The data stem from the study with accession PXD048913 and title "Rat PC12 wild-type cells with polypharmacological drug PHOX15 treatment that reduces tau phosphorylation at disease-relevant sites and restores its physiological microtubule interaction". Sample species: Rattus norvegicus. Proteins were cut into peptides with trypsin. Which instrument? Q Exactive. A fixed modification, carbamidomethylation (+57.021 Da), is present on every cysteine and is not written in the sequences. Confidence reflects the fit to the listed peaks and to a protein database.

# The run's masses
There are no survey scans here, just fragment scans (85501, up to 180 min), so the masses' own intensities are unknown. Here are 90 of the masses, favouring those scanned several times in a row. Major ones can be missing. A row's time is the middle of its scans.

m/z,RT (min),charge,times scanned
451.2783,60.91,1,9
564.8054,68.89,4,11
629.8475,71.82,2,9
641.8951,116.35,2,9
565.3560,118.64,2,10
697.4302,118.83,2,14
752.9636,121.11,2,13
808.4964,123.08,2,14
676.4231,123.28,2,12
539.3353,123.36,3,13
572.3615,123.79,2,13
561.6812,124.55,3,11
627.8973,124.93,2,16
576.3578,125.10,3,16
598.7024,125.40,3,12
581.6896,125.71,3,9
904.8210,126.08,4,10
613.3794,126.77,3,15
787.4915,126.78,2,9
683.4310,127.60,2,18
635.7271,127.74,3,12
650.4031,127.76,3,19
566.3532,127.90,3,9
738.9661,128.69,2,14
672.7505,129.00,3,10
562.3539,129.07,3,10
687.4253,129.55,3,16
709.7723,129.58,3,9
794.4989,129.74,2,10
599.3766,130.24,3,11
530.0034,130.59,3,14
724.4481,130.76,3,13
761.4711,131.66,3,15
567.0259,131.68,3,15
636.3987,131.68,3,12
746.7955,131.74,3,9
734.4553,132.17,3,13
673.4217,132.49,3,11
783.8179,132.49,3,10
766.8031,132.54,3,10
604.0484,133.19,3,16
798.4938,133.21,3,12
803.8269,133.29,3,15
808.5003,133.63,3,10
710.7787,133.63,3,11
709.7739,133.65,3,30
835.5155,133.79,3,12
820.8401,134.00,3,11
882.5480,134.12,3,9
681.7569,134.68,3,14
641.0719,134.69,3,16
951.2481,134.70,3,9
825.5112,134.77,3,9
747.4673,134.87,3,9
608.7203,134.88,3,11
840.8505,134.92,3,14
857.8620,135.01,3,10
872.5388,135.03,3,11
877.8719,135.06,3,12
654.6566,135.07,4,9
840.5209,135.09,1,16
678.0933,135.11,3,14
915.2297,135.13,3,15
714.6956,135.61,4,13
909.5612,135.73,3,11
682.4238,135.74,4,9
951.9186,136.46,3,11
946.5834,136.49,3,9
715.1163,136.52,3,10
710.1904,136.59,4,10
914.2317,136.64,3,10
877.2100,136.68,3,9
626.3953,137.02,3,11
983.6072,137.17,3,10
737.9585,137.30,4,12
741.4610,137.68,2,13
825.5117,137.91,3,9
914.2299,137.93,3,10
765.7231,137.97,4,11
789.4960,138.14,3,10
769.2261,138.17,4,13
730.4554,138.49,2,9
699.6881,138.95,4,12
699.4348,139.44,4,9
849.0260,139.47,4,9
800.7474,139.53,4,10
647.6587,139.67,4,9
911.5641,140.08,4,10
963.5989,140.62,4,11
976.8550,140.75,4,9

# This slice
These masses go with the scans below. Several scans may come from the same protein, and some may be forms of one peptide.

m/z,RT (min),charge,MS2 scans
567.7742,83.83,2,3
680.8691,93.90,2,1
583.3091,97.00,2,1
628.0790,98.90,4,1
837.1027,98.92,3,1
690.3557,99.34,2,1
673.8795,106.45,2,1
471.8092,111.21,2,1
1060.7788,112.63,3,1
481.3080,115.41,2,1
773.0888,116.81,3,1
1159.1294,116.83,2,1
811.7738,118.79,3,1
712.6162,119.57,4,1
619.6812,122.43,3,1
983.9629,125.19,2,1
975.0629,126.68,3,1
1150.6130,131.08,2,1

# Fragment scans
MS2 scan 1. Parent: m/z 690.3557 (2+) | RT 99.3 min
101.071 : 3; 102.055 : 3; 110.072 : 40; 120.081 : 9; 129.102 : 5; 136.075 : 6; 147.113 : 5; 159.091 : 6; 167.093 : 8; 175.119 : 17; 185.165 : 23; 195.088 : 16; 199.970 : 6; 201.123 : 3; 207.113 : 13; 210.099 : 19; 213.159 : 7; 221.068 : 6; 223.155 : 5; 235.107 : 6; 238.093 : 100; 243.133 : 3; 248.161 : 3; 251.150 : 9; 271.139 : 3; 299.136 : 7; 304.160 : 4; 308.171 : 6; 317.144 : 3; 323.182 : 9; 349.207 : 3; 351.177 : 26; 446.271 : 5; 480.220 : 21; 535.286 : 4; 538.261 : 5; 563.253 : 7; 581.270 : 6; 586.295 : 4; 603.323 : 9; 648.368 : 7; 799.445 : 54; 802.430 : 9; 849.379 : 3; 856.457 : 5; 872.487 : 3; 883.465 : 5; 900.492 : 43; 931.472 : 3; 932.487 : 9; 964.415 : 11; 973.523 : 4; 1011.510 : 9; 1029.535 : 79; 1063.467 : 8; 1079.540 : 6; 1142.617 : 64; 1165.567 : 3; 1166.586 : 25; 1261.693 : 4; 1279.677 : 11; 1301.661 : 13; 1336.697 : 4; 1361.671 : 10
Peptide candidates:
#1 (carb)-GHLETPVWIER	90%
Annotation:
* 102.055 = imm E
* 110.072 = imm H
* 159.091 = imm W
* 175.119 = y1
* 210.099 = a2
* 223.155 = internal HL-CO
* 238.093 = b2
* 243.133 = internal LE
* 251.150 = internal HL
* 304.160 = y2
* 323.182 = a3
* 351.177 = b3
* 480.220 = b4
* 563.253 = b5-H2O
* 581.270 = b5
* 586.295 = y4-NH3
* 603.323 = y4
* 799.445 = y6
* 883.465 = y7-NH3
* 900.492 = y7
* 1029.535 = y8
* 1142.617 = y9
* 1279.677 = y10

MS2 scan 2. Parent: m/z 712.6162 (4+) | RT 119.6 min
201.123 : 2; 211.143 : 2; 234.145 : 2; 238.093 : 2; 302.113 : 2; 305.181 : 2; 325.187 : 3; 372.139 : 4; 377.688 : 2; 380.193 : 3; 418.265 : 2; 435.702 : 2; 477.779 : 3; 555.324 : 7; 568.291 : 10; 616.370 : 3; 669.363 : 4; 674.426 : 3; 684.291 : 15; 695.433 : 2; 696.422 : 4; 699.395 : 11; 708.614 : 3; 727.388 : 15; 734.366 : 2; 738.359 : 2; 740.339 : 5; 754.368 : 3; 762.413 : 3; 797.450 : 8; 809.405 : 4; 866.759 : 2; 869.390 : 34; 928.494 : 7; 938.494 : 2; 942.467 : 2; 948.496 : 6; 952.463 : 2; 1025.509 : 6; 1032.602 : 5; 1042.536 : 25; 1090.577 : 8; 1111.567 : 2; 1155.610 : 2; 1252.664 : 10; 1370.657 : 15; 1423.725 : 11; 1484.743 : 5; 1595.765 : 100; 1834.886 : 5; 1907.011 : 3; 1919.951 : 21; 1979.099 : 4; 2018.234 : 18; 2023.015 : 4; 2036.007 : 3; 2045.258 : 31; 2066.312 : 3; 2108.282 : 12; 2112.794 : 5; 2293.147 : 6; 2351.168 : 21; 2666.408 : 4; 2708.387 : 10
Peptide candidates:
#1 RYFTWDPTRFPQPLNMLEHLASK	99%
Annotation:
* 201.123 = y4-NH3 2+
* 211.143 = internal PL
* 234.145 = y2
* 302.113 = internal WD
* 305.181 = y3
* 325.187 = internal PLN
* 377.688 = b5 2+
* 380.193 = internal LEH
* 418.265 = y4
* 555.324 = y5
* 568.291 = b4
* 727.388 = internal PTRFPQ
* 734.366 = b11 2+
* 754.368 = b5
* 797.450 = y7
* 869.390 = b6
* 928.494 = y8
* 1025.509 = y9-NH3
* 1042.536 = y9
* 1155.610 = y10
* 1252.664 = y11
* 1370.657 = b10
* 1595.765 = b12
* 1919.951 = b15
* 2293.147 = b18

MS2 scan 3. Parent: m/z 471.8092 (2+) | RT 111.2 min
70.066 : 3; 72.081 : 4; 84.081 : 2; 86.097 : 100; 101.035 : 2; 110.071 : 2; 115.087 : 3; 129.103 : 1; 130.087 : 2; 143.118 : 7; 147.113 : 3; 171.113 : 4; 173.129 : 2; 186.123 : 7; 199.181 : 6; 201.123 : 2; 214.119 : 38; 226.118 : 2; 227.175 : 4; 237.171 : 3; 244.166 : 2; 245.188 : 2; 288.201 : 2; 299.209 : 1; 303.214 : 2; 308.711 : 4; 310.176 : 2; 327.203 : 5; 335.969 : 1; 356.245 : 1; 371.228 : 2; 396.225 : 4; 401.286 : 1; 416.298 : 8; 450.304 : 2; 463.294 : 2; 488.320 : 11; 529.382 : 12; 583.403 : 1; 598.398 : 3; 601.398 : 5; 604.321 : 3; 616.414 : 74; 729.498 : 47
Peptide candidates:
#1 (carb)-GLLSILRK	85%
Annotation:
* 84.081 = imm K-NH3
* 86.097 = imm L/I
* 101.035 = b1
* 129.103 = y1-H2O
* 130.087 = y1-NH3
* 147.113 = y1
* 173.129 = internal LS-CO
* 186.123 = a2
* 199.181 = internal LL-CO
* 201.123 = internal LS
* 214.119 = b2
* 227.175 = internal LL
* 299.209 = a3
* 303.214 = y2
* 308.711 = y5 2+
* 327.203 = b3
* 356.245 = y6-H2O 2+
* 396.225 = b4-H2O
* 416.298 = y3
* 463.294 = prec-NH3 2+
* 529.382 = y4
* 598.398 = y5-H2O
* 616.414 = y5
* 729.498 = y6

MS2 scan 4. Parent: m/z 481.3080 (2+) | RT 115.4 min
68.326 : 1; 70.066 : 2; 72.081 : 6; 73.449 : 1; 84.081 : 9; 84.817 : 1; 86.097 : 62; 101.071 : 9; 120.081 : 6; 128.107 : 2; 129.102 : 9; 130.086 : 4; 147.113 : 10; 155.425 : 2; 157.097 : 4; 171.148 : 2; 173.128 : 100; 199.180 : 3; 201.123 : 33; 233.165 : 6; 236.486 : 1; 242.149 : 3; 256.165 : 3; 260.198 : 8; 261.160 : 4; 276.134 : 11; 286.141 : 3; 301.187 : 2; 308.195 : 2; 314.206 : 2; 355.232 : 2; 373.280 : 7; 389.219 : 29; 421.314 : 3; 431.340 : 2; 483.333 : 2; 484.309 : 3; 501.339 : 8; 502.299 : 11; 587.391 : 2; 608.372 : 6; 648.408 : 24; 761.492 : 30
Peptide candidates:
#1 SLLFQLLK	99%
Annotation:
* 84.081 = imm K-NH3
* 86.097 = imm L/I
* 101.071 = imm Q
* 120.081 = imm F
* 129.102 = y1-H2O
* 130.086 = y1-NH3
* 147.113 = y1
* 173.128 = a2
* 201.123 = b2
* 233.165 = internal LF-CO
* 242.149 = internal QL
* 260.198 = y2
* 261.160 = internal LF
* 276.134 = internal FQ
* 314.206 = b3
* 355.232 = internal QLL
* 373.280 = y3
* 389.219 = internal LFQ
* 484.309 = y4-NH3
* 501.339 = y4
* 502.299 = internal LLFQ
* 648.408 = y5
* 761.492 = y6

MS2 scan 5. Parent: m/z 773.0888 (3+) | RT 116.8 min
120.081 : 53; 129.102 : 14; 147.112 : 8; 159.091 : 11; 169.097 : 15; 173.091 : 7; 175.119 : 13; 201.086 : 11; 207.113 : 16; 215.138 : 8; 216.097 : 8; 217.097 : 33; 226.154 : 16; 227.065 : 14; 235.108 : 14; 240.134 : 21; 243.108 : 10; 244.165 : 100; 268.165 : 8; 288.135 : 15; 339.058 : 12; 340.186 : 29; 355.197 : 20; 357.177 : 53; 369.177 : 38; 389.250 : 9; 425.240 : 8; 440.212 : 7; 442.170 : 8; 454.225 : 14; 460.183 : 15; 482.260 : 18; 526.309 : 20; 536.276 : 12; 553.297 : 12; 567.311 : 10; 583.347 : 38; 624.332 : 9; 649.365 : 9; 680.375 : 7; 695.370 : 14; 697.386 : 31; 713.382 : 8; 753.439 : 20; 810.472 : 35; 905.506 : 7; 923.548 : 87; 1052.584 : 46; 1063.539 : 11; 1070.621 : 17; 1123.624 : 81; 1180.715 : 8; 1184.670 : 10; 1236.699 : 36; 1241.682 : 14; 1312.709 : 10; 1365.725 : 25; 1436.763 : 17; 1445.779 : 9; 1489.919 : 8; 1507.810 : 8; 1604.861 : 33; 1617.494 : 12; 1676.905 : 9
Peptide candidates:
#1 QDLLTAAPAAEIAEGLNLHTIR	99%
Annotation:
* 169.097 = internal AP
* 173.091 = internal TA
* 175.119 = y1
* 201.086 = internal AE
* 215.138 = internal LT
* 216.097 = a2
* 227.065 = b2-NH3
* 240.134 = internal AAP
* 357.177 = b3
* 369.177 = internal PAAE
* 389.250 = y3
* 482.260 = internal PAAEI
* 526.309 = y4
* 553.297 = b5-H2O
* 624.332 = b6-H2O
* 695.370 = b7-H2O
* 713.382 = b7
* 753.439 = y6
* 923.548 = y8
* 1052.584 = y9
* 1063.539 = b11-H2O
* 1123.624 = y10
* 1236.699 = y11
* 1365.725 = y12
* 1436.763 = y13
* 1507.810 = y14
* 1604.861 = y15
Probably co-isolated: FSAGNFLINPLEPK/2 at m/z 773.92, with y1 147.112, b2 235.108, y2 244.165, y5 583.347, y6 697.386, y7 810.472, y9 1070.621, y10 1184.670, y11 1241.682

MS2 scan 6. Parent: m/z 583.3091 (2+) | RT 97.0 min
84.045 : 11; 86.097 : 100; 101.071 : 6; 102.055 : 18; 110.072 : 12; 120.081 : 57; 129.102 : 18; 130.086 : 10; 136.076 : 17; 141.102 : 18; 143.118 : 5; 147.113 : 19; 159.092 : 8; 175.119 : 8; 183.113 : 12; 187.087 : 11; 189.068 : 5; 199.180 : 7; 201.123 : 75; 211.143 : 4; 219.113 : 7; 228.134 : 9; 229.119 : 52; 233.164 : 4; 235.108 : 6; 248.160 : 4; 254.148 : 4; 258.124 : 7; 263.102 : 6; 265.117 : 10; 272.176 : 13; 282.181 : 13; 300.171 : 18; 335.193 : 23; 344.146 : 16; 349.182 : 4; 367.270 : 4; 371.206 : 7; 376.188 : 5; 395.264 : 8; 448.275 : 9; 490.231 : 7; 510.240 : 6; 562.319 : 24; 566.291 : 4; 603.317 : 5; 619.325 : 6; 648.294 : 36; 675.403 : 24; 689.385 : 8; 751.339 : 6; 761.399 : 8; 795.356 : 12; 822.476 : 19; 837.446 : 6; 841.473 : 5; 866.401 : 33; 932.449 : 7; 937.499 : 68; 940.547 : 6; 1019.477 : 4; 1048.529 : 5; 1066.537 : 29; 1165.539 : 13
Peptide candidates:
#1 VEDFLNLSTK	99%
Annotation:
* 84.045 = imm E-H2O
* 86.097 = imm L/I
* 102.055 = imm E
* 120.081 = imm F
* 129.102 = y1-H2O
* 130.086 = y1-NH3
* 147.113 = y1
* 201.123 = a2
* 228.134 = internal LN
* 229.119 = b2
* 235.108 = internal DF-CO
* 248.160 = y2
* 263.102 = internal DF
* 335.193 = y3
* 344.146 = b3
* 376.188 = internal DFL
* 448.275 = y4
* 490.231 = internal DFLN
* 562.319 = y5
* 675.403 = y6
* 822.476 = y7
* 937.499 = y8
* 1048.529 = y9-H2O
* 1066.537 = y9

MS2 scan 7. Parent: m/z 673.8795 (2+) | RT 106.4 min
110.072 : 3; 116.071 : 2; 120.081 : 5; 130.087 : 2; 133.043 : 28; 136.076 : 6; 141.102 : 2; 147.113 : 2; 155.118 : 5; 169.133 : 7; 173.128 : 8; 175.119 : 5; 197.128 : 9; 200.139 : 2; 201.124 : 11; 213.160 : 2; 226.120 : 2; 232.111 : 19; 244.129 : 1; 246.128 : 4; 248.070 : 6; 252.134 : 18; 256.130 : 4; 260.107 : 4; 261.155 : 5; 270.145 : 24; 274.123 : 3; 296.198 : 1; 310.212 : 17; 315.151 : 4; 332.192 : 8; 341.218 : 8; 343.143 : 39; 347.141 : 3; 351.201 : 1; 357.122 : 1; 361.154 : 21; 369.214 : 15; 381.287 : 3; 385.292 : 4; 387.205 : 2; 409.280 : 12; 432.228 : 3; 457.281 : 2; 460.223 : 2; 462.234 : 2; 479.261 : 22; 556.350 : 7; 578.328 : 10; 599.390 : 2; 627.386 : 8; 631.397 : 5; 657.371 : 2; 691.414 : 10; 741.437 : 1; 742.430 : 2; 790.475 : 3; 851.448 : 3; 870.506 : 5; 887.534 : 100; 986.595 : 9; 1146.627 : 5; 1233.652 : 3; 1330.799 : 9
Peptide candidates:
#1 LSCVPVLVFANK	99%
Annotation:
* 120.081 = imm F
* 130.087 = y1-NH3
* 133.043 = imm C(cam)
* 147.113 = y1
* 169.133 = internal VP-CO
* 173.128 = a2
* 197.128 = internal VP
* 201.124 = b2
* 213.160 = internal VL
* 232.111 = internal CV-CO
* 244.129 = y2-NH3
* 248.070 = internal SC
* 260.107 = internal CV
* 261.155 = y2
* 296.198 = internal VPV
* 310.212 = internal PVL
* 332.192 = y3
* 343.143 = b3-H2O
* 361.154 = b3
* 409.280 = internal VPVL
* 432.228 = a4
* 460.223 = b4
* 462.234 = y4-NH3
* 479.261 = y4
* 556.350 = internal PVLVF
* 578.328 = y5
* 627.386 = internal PVLVFA
* 691.414 = y6
* 790.475 = y7
* 870.506 = y8-NH3
* 887.534 = y8
* 986.595 = y9
* 1146.627 = y10
* 1233.652 = y11

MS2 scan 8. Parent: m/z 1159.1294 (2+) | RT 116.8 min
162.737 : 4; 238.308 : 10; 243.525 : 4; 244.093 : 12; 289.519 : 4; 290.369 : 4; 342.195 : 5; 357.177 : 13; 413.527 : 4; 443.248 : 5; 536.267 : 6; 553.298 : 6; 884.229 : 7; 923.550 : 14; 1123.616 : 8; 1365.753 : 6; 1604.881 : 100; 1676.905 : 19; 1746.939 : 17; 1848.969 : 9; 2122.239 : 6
The same neutral mass as scan 5, in a different charge state and at about the same time. Recurring here: scan 5's b3, y8, y10, y12 and y15.
Peptide candidates:
#1 QDLLTAAPAAEIAEGLNLHTIR	90%
Annotation:
* 244.093 = b2
* 357.177 = b3
* 443.248 = internal DLLT
* 553.298 = b5-H2O
* 923.550 = y8
* 1123.616 = y10
* 1365.753 = y12
* 1604.881 = y15
* 1746.939 = y17

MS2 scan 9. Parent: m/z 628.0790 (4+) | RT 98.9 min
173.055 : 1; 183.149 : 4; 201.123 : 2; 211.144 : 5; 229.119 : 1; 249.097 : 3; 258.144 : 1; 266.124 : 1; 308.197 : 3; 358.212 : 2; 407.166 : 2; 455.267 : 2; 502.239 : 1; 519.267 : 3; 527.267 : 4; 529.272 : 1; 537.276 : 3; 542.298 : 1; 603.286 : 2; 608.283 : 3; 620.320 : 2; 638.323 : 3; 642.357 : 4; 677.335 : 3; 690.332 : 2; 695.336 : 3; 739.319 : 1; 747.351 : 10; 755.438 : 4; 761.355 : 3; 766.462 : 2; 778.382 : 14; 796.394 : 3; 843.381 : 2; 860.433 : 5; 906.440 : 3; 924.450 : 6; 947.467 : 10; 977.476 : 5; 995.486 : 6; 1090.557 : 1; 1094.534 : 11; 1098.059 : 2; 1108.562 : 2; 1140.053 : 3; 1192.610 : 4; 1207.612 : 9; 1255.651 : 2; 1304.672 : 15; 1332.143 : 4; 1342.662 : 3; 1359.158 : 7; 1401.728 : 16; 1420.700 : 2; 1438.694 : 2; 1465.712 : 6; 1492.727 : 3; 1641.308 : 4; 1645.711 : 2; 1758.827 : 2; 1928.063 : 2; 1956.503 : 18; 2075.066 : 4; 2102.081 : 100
Peptide candidates:
#1 QHASLTGTQALPPLFSLGYHQSR	99%
Annotation:
* 183.149 = internal LP-CO
* 201.123 = internal SL
* 211.144 = internal LP
* 249.097 = b2-NH3
* 258.144 = internal SLG
* 266.124 = b2
* 308.197 = internal LPP
* 358.212 = internal PLF
* 407.166 = b4-NH3
* 455.267 = internal PPLF
* 519.267 = b5-H2O
* 527.267 = y4
* 537.276 = b5
* 542.298 = internal PPLFS
* 638.323 = b6
* 677.335 = b7-H2O
* 690.332 = y5
* 747.351 = y6
* 778.382 = b8-H2O
* 796.394 = b8
* 860.433 = y7
* 906.440 = b9-H2O
* 924.450 = b9
* 947.467 = y8
* 977.476 = b10-H2O
* 995.486 = b10
* 1090.557 = b11-H2O
* 1094.534 = y9
* 1108.562 = b11
* 1207.612 = y10
* 1304.672 = y11
* 1401.728 = y12
* 2102.081 = b20-H2O

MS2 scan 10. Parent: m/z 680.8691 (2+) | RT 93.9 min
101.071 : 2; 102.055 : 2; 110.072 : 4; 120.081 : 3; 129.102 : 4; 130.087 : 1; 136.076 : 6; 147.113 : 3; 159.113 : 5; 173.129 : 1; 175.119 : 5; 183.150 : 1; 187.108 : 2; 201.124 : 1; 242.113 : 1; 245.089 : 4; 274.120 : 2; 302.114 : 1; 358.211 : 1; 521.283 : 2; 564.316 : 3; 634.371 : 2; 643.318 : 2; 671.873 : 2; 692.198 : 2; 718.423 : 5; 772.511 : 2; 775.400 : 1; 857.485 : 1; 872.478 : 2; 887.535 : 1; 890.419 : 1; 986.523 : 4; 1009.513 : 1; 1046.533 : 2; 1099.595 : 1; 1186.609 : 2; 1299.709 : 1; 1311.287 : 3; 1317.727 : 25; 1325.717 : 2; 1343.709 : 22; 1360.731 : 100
Peptide candidates:
#1 (carb)-SGGIERPFVLSR	35%
Annotation:
* 102.055 = imm E
* 120.081 = imm F
* 175.119 = y1
* 245.089 = b3
* 358.211 = y3-NH3
* 643.318 = b6
* 671.873 = prec-H2O 2+
* 718.423 = y6
* 857.485 = y7-NH3
* 986.523 = b9
* 1099.595 = b10
* 1186.609 = b11
* 1360.731 = prec

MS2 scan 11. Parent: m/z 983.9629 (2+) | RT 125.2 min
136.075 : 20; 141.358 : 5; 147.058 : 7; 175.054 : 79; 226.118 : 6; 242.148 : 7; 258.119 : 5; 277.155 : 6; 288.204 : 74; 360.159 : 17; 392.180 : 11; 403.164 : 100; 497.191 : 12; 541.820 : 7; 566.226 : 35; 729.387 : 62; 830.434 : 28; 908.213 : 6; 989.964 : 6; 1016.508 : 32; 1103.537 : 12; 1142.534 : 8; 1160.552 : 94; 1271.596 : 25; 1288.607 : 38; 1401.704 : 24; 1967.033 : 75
Peptide candidates:
#1 (carb)-MLDYLQGSGETPQTDIR	90%
Annotation:
* 136.075 = imm Y
* 147.058 = a1
* 175.054 = b1
* 226.118 = internal PQ
* 242.148 = internal LQ
* 277.155 = internal YL
* 288.204 = y2
* 392.180 = internal LDY
* 403.164 = b3
* 566.226 = b4
* 729.387 = y6
* 830.434 = y7
* 1016.508 = y9
* 1103.537 = y10
* 1142.534 = y11-H2O
* 1160.552 = y11
* 1271.596 = y12-NH3
* 1288.607 = y12
* 1401.704 = y13

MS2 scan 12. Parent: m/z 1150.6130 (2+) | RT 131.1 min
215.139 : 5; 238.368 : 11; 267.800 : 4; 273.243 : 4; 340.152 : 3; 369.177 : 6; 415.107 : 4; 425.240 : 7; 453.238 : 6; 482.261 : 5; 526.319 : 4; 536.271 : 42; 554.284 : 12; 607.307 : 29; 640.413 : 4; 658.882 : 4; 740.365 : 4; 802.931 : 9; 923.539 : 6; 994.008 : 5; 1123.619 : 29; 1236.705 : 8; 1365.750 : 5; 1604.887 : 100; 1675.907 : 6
Relative to scan 8, the neutral mass is about 17.03 Da lighter. Recurring here: that scan's y8, y10, y12 and y15. Shifted by that mass: scan 8's b3 to 340.152.
Peptide candidates:
#1 (pyro)-QDLLTAAPAAEIAEGLNLHTIR	90%
Annotation:
* 215.139 = internal LT
* 340.152 = b3
* 369.177 = internal PAAE
* 425.240 = a4
* 453.238 = b4
* 482.261 = internal PAAEI
* 526.319 = y4
* 536.271 = b5-H2O
* 554.284 = b5
* 607.307 = b6-H2O
* 802.931 = y15 2+
* 923.539 = y8
* 1123.619 = y10
* 1236.705 = y11
* 1365.750 = y12
* 1604.887 = y15
* 1675.907 = y16

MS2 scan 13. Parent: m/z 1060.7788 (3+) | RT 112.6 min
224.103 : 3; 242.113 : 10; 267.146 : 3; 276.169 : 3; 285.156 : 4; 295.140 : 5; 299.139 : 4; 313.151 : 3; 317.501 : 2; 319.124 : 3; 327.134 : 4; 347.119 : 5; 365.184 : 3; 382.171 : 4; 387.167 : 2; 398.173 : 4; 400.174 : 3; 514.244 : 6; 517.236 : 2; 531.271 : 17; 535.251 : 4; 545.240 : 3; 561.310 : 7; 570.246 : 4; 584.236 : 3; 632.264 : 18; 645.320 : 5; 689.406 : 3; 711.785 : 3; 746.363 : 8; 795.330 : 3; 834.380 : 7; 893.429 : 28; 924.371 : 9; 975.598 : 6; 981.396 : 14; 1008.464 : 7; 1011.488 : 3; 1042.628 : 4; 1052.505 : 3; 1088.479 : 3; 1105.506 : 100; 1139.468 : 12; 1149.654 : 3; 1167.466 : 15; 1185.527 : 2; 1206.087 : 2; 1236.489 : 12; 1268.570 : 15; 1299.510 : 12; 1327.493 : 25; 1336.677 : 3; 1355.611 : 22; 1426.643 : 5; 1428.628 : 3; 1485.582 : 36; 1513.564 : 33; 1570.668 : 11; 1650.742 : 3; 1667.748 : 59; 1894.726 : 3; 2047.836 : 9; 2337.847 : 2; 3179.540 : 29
Peptide candidates:
#1 TRDGSDYEGWCWPGSASYPDFTNPQMR	99%
Annotation:
* 224.103 = internal PGS-H2O
* 242.113 = internal PGS
* 295.140 = internal TNP-H2O
* 313.151 = internal TNP
* 319.124 = internal WC-CO
* 347.119 = internal WC
* 398.173 = b7 2+
* 514.244 = y4-NH3
* 517.236 = b5
* 531.271 = y4
* 584.236 = b10 2+
* 632.264 = b6
* 645.320 = y5
* 746.363 = y6
* 795.330 = b7
* 834.380 = y15 2+
* 893.429 = y7
* 924.371 = b8
* 981.396 = b9
* 1008.464 = y8
* 1088.479 = y9-NH3
* 1105.506 = y9
* 1139.468 = a10
* 1167.466 = b10
* 1268.570 = y10
* 1299.510 = a11
* 1327.493 = b11
* 1355.611 = y11
* 1426.643 = y12
* 1485.582 = a12
* 1513.564 = b12
* 1570.668 = y14
* 1650.742 = y15-NH3
* 1667.748 = y15
* 1894.726 = b17-H2O

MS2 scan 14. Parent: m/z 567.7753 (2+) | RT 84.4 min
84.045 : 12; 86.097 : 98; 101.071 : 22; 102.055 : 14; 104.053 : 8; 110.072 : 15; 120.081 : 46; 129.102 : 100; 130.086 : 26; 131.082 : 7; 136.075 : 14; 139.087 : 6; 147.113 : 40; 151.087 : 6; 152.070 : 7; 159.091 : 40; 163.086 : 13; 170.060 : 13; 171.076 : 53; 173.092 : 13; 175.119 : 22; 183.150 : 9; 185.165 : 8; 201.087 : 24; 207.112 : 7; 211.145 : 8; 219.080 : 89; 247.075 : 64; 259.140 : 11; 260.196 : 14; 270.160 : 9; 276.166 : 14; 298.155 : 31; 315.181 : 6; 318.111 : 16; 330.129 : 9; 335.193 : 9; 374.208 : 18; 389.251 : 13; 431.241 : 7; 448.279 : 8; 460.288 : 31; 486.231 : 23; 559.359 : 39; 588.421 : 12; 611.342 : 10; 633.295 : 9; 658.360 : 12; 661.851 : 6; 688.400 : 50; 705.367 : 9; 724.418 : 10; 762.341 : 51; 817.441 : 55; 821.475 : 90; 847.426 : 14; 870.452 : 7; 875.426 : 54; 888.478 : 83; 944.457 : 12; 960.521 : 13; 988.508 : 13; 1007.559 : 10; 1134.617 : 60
Peptide candidates:
#1 DMAEEVAITR	99%
Annotation:
* 84.045 = imm E-H2O
* 86.097 = imm L/I
* 102.055 = imm E
* 104.053 = imm M
* 175.119 = y1
* 219.080 = a2
* 247.075 = b2
* 259.140 = y2-NH3
* 276.166 = y2
* 318.111 = b3
* 330.129 = internal AEE
* 389.251 = y3
* 460.288 = y4
* 559.359 = y5
* 688.400 = y6
* 817.441 = y7
* 888.478 = y8
Probably co-isolated: KWPLYLSTK/2 at m/z 568.33, with y1 147.113, b2 315.181, y3 335.193, y4 448.279, y5 611.342, y7 821.475, y8 1007.559

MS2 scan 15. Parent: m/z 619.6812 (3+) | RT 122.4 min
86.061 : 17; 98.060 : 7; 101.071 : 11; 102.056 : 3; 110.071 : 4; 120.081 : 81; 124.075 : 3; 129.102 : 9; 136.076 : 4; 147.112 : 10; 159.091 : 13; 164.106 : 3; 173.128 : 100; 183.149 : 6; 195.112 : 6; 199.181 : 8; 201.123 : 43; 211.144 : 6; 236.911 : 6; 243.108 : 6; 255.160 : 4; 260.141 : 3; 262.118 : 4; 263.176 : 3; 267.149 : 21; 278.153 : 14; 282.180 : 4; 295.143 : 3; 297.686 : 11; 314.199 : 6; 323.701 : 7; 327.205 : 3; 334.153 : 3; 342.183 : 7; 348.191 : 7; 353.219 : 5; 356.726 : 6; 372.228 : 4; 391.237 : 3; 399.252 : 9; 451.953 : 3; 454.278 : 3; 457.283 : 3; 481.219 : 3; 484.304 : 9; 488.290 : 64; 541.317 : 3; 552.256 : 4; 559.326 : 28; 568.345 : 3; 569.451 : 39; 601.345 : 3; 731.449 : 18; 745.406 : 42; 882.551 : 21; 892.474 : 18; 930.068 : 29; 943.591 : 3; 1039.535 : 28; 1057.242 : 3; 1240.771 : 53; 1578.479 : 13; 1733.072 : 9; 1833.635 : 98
Peptide candidates: unassigned
A peptide near this m/z would explain some peaks: TVFFWAPIMK/2 at m/z 620.33, with y1 147.112, b2 201.123, y2 278.153, b3 348.191, y3 391.237, y4 488.290, y5 559.326, y6 745.406, y7 892.474

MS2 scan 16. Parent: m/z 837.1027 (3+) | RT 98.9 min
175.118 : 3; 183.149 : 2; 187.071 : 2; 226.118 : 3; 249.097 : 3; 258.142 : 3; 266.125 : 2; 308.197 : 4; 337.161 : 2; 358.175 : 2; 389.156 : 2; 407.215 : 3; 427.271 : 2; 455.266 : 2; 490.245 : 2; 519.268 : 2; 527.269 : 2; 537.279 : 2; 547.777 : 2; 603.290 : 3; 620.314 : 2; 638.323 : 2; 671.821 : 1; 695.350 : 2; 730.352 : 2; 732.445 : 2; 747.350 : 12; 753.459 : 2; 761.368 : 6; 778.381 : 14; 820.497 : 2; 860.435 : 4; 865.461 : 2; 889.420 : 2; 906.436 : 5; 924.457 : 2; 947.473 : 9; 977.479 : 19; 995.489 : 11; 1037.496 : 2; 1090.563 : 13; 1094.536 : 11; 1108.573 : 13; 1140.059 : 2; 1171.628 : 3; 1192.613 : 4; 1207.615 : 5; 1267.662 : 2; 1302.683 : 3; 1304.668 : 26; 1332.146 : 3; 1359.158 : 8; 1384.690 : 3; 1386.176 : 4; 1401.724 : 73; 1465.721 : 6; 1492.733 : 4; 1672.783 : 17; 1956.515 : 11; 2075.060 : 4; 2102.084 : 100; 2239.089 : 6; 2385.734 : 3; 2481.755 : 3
Same neutral mass as scan 9, in a different charge state and at about the same time. Recurring here: that scan's y4, y6, y7, y8, y9, y10, y11 and y12.
Peptide candidates:
#1 QHASLTGTQALPPLFSLGYHQSR	99%
Annotation:
* 175.118 = y1
* 249.097 = b2-NH3
* 258.142 = internal SLG
* 266.125 = b2
* 308.197 = internal LPP
* 337.161 = b3
* 455.266 = internal PPLF
* 519.268 = b5-H2O
* 527.269 = y4
* 537.279 = b5
* 547.777 = y9 2+
* 620.314 = b6-H2O
* 638.323 = b6
* 695.350 = b7
* 747.350 = y6
* 778.381 = b8-H2O
* 860.435 = y7
* 906.436 = b9-H2O
* 924.457 = b9
* 947.473 = y8
* 977.479 = b10-H2O
* 995.489 = b10
* 1090.563 = b11-H2O
* 1094.536 = y9
* 1108.573 = b11
* 1207.615 = y10
* 1302.683 = b13
* 1304.668 = y11
* 1384.690 = y12-NH3
* 1401.724 = y12
* 2102.084 = b20-H2O

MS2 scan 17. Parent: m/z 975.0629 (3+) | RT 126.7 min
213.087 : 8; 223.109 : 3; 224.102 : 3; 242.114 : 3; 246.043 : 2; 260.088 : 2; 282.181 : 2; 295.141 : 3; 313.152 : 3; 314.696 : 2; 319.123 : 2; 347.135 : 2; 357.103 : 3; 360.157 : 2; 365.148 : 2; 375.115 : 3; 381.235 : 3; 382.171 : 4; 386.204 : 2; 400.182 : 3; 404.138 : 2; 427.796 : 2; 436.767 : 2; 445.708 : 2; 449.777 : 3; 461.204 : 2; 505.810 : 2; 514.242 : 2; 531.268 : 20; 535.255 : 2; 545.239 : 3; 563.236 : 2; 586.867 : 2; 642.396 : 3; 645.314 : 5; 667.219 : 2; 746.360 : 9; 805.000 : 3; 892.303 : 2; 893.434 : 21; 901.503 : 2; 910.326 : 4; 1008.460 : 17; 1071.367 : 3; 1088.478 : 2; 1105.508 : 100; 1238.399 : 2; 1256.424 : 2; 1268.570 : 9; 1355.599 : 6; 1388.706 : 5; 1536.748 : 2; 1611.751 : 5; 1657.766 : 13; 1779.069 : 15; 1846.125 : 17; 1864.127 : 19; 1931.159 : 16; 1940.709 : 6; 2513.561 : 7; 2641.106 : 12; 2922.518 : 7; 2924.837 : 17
Against scan 13, the neutral mass is about 257.15 Da lighter. The peaks in common include that scan's y4, y5, y6, y7, y8, y9, y10 and y11. Moved by the same mass: scan 13's b5 to 260.088 (b3 here), b6 to 375.115 (b4 here), b8 to 667.219 (b6 here), b10 to 910.326 (b8 here), b12 to 1256.424 (b10 here).
Peptide candidates:
#1 DGSDYEGWCWPGSASYPDFTNPQMR	99%
Annotation:
* 213.087 = internal PD
* 224.102 = internal PGS-H2O
* 242.114 = internal PGS
* 260.088 = b3
* 295.141 = internal TNP-H2O
* 313.152 = internal TNP
* 357.103 = b4-H2O
* 360.157 = internal PDF
* 375.115 = b4
* 400.182 = internal PGSAS
* 404.138 = internal GWC
* 461.204 = internal PDFT
* 514.242 = y4-NH3
* 531.268 = y4
* 645.314 = y5
* 667.219 = b6
* 746.360 = y6
* 892.303 = b8-H2O
* 893.434 = y7
* 910.326 = b8
* 1008.460 = y8
* 1088.478 = y9-NH3
* 1105.508 = y9
* 1256.424 = b10
* 1268.570 = y10
* 1355.599 = y11

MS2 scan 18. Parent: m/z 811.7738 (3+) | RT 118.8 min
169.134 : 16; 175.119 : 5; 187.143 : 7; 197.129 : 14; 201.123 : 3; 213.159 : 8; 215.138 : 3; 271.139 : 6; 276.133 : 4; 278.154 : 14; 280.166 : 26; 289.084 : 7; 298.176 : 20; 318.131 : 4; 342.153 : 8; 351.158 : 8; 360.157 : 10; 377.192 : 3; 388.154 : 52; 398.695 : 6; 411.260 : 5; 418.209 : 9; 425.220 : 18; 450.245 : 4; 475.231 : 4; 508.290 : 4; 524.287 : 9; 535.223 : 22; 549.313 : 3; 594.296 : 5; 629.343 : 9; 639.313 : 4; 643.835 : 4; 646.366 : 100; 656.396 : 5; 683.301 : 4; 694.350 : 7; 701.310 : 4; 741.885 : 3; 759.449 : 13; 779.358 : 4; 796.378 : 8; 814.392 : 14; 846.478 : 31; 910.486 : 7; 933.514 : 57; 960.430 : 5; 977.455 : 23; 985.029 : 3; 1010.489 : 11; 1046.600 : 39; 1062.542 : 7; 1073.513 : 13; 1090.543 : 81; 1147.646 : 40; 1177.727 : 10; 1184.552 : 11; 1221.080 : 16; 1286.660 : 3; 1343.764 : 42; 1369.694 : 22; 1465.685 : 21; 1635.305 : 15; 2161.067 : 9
Peptide candidates:
#1 (carb)-HHGPQTLYLPVTLSSIPVFQR	75%
Annotation:
* 169.134 = internal PV-CO
* 175.119 = y1
* 187.143 = internal TL-CO
* 197.129 = internal PV
* 201.123 = internal VT
* 215.138 = internal TL
* 276.133 = internal FQ
* 280.166 = internal PVT-H2O
* 298.176 = internal PVT
* 318.131 = b2
* 342.153 = b6-H2O 2+
* 351.158 = b6 2+
* 398.695 = b7-H2O 2+
* 411.260 = internal LPVT
* 450.245 = y3
* 549.313 = y4
* 594.296 = b10 2+
* 629.343 = y5-NH3
* 643.835 = b11 2+
* 646.366 = y5
* 683.301 = b6-H2O
* 701.310 = b6
* 759.449 = y6
* 796.378 = b7-H2O
* 814.392 = b7
* 846.478 = y7
* 933.514 = y8
* 960.430 = b8-NH3
* 977.455 = b8
* 1046.600 = y9
* 1062.542 = a9
* 1073.513 = b9-NH3
* 1090.543 = b9
* 1147.646 = y10
* 1286.660 = b11
* 1343.764 = y12
* 1369.694 = b12-H2O

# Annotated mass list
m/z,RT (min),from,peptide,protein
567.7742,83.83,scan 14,DMAEEVAITR,Ogdh
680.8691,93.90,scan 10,(carb)-SGGIERPFVLSR (only a guess),"Ganab, if the peptide is right"
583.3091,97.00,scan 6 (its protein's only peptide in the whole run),VEDFLNLSTK,Eef1akmt2 (rests on one peptide)
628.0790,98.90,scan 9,QHASLTGTQALPPLFSLGYHQSR,Ganab
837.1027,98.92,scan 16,QHASLTGTQALPPLFSLGYHQSR,Ganab
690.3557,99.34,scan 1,(carb)-GHLETPVWIER,Ganab
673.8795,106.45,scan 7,LSCVPVLVFANK,Arl3
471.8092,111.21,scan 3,(carb)-GLLSILRK,Arl3
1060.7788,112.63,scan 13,TRDGSDYEGWCWPGSASYPDFTNPQMR,Ganab
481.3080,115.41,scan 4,SLLFQLLK,Cdk5
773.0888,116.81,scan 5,QDLLTAAPAAEIAEGLNLHTIR,Arl3
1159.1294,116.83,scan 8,QDLLTAAPAAEIAEGLNLHTIR,Arl3
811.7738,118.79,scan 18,(carb)-HHGPQTLYLPVTLSSIPVFQR (uncertain),"Ganab, if the peptide is right"
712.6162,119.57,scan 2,RYFTWDPTRFPQPLNMLEHLASK,Ganab
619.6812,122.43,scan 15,unknown,-
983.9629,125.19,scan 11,(carb)-MLDYLQGSGETPQTDIR,Ganab
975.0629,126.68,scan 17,DGSDYEGWCWPGSASYPDFTNPQMR,Ganab
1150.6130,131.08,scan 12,(pyro)-QDLLTAAPAAEIAEGLNLHTIR,Arl3

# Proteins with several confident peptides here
- Scans 1, 2, 9, 11, 13, 16 and 17: 6 peptides of Glucosidase II alpha subunit (Ganab, D3ZAN3). These scans cover residues 360-376, 400-422, 459-481, 514-540 and 903-913 of its 966 residues. Scans 10 and 18 may belong here too.
- Scans 3, 5, 7, 8 and 12: 3 peptides of ADP-ribosylation factor-like protein 3 (Arl3, P37996). These scans cover residues 2-9 and 116-149 of its 182 residues.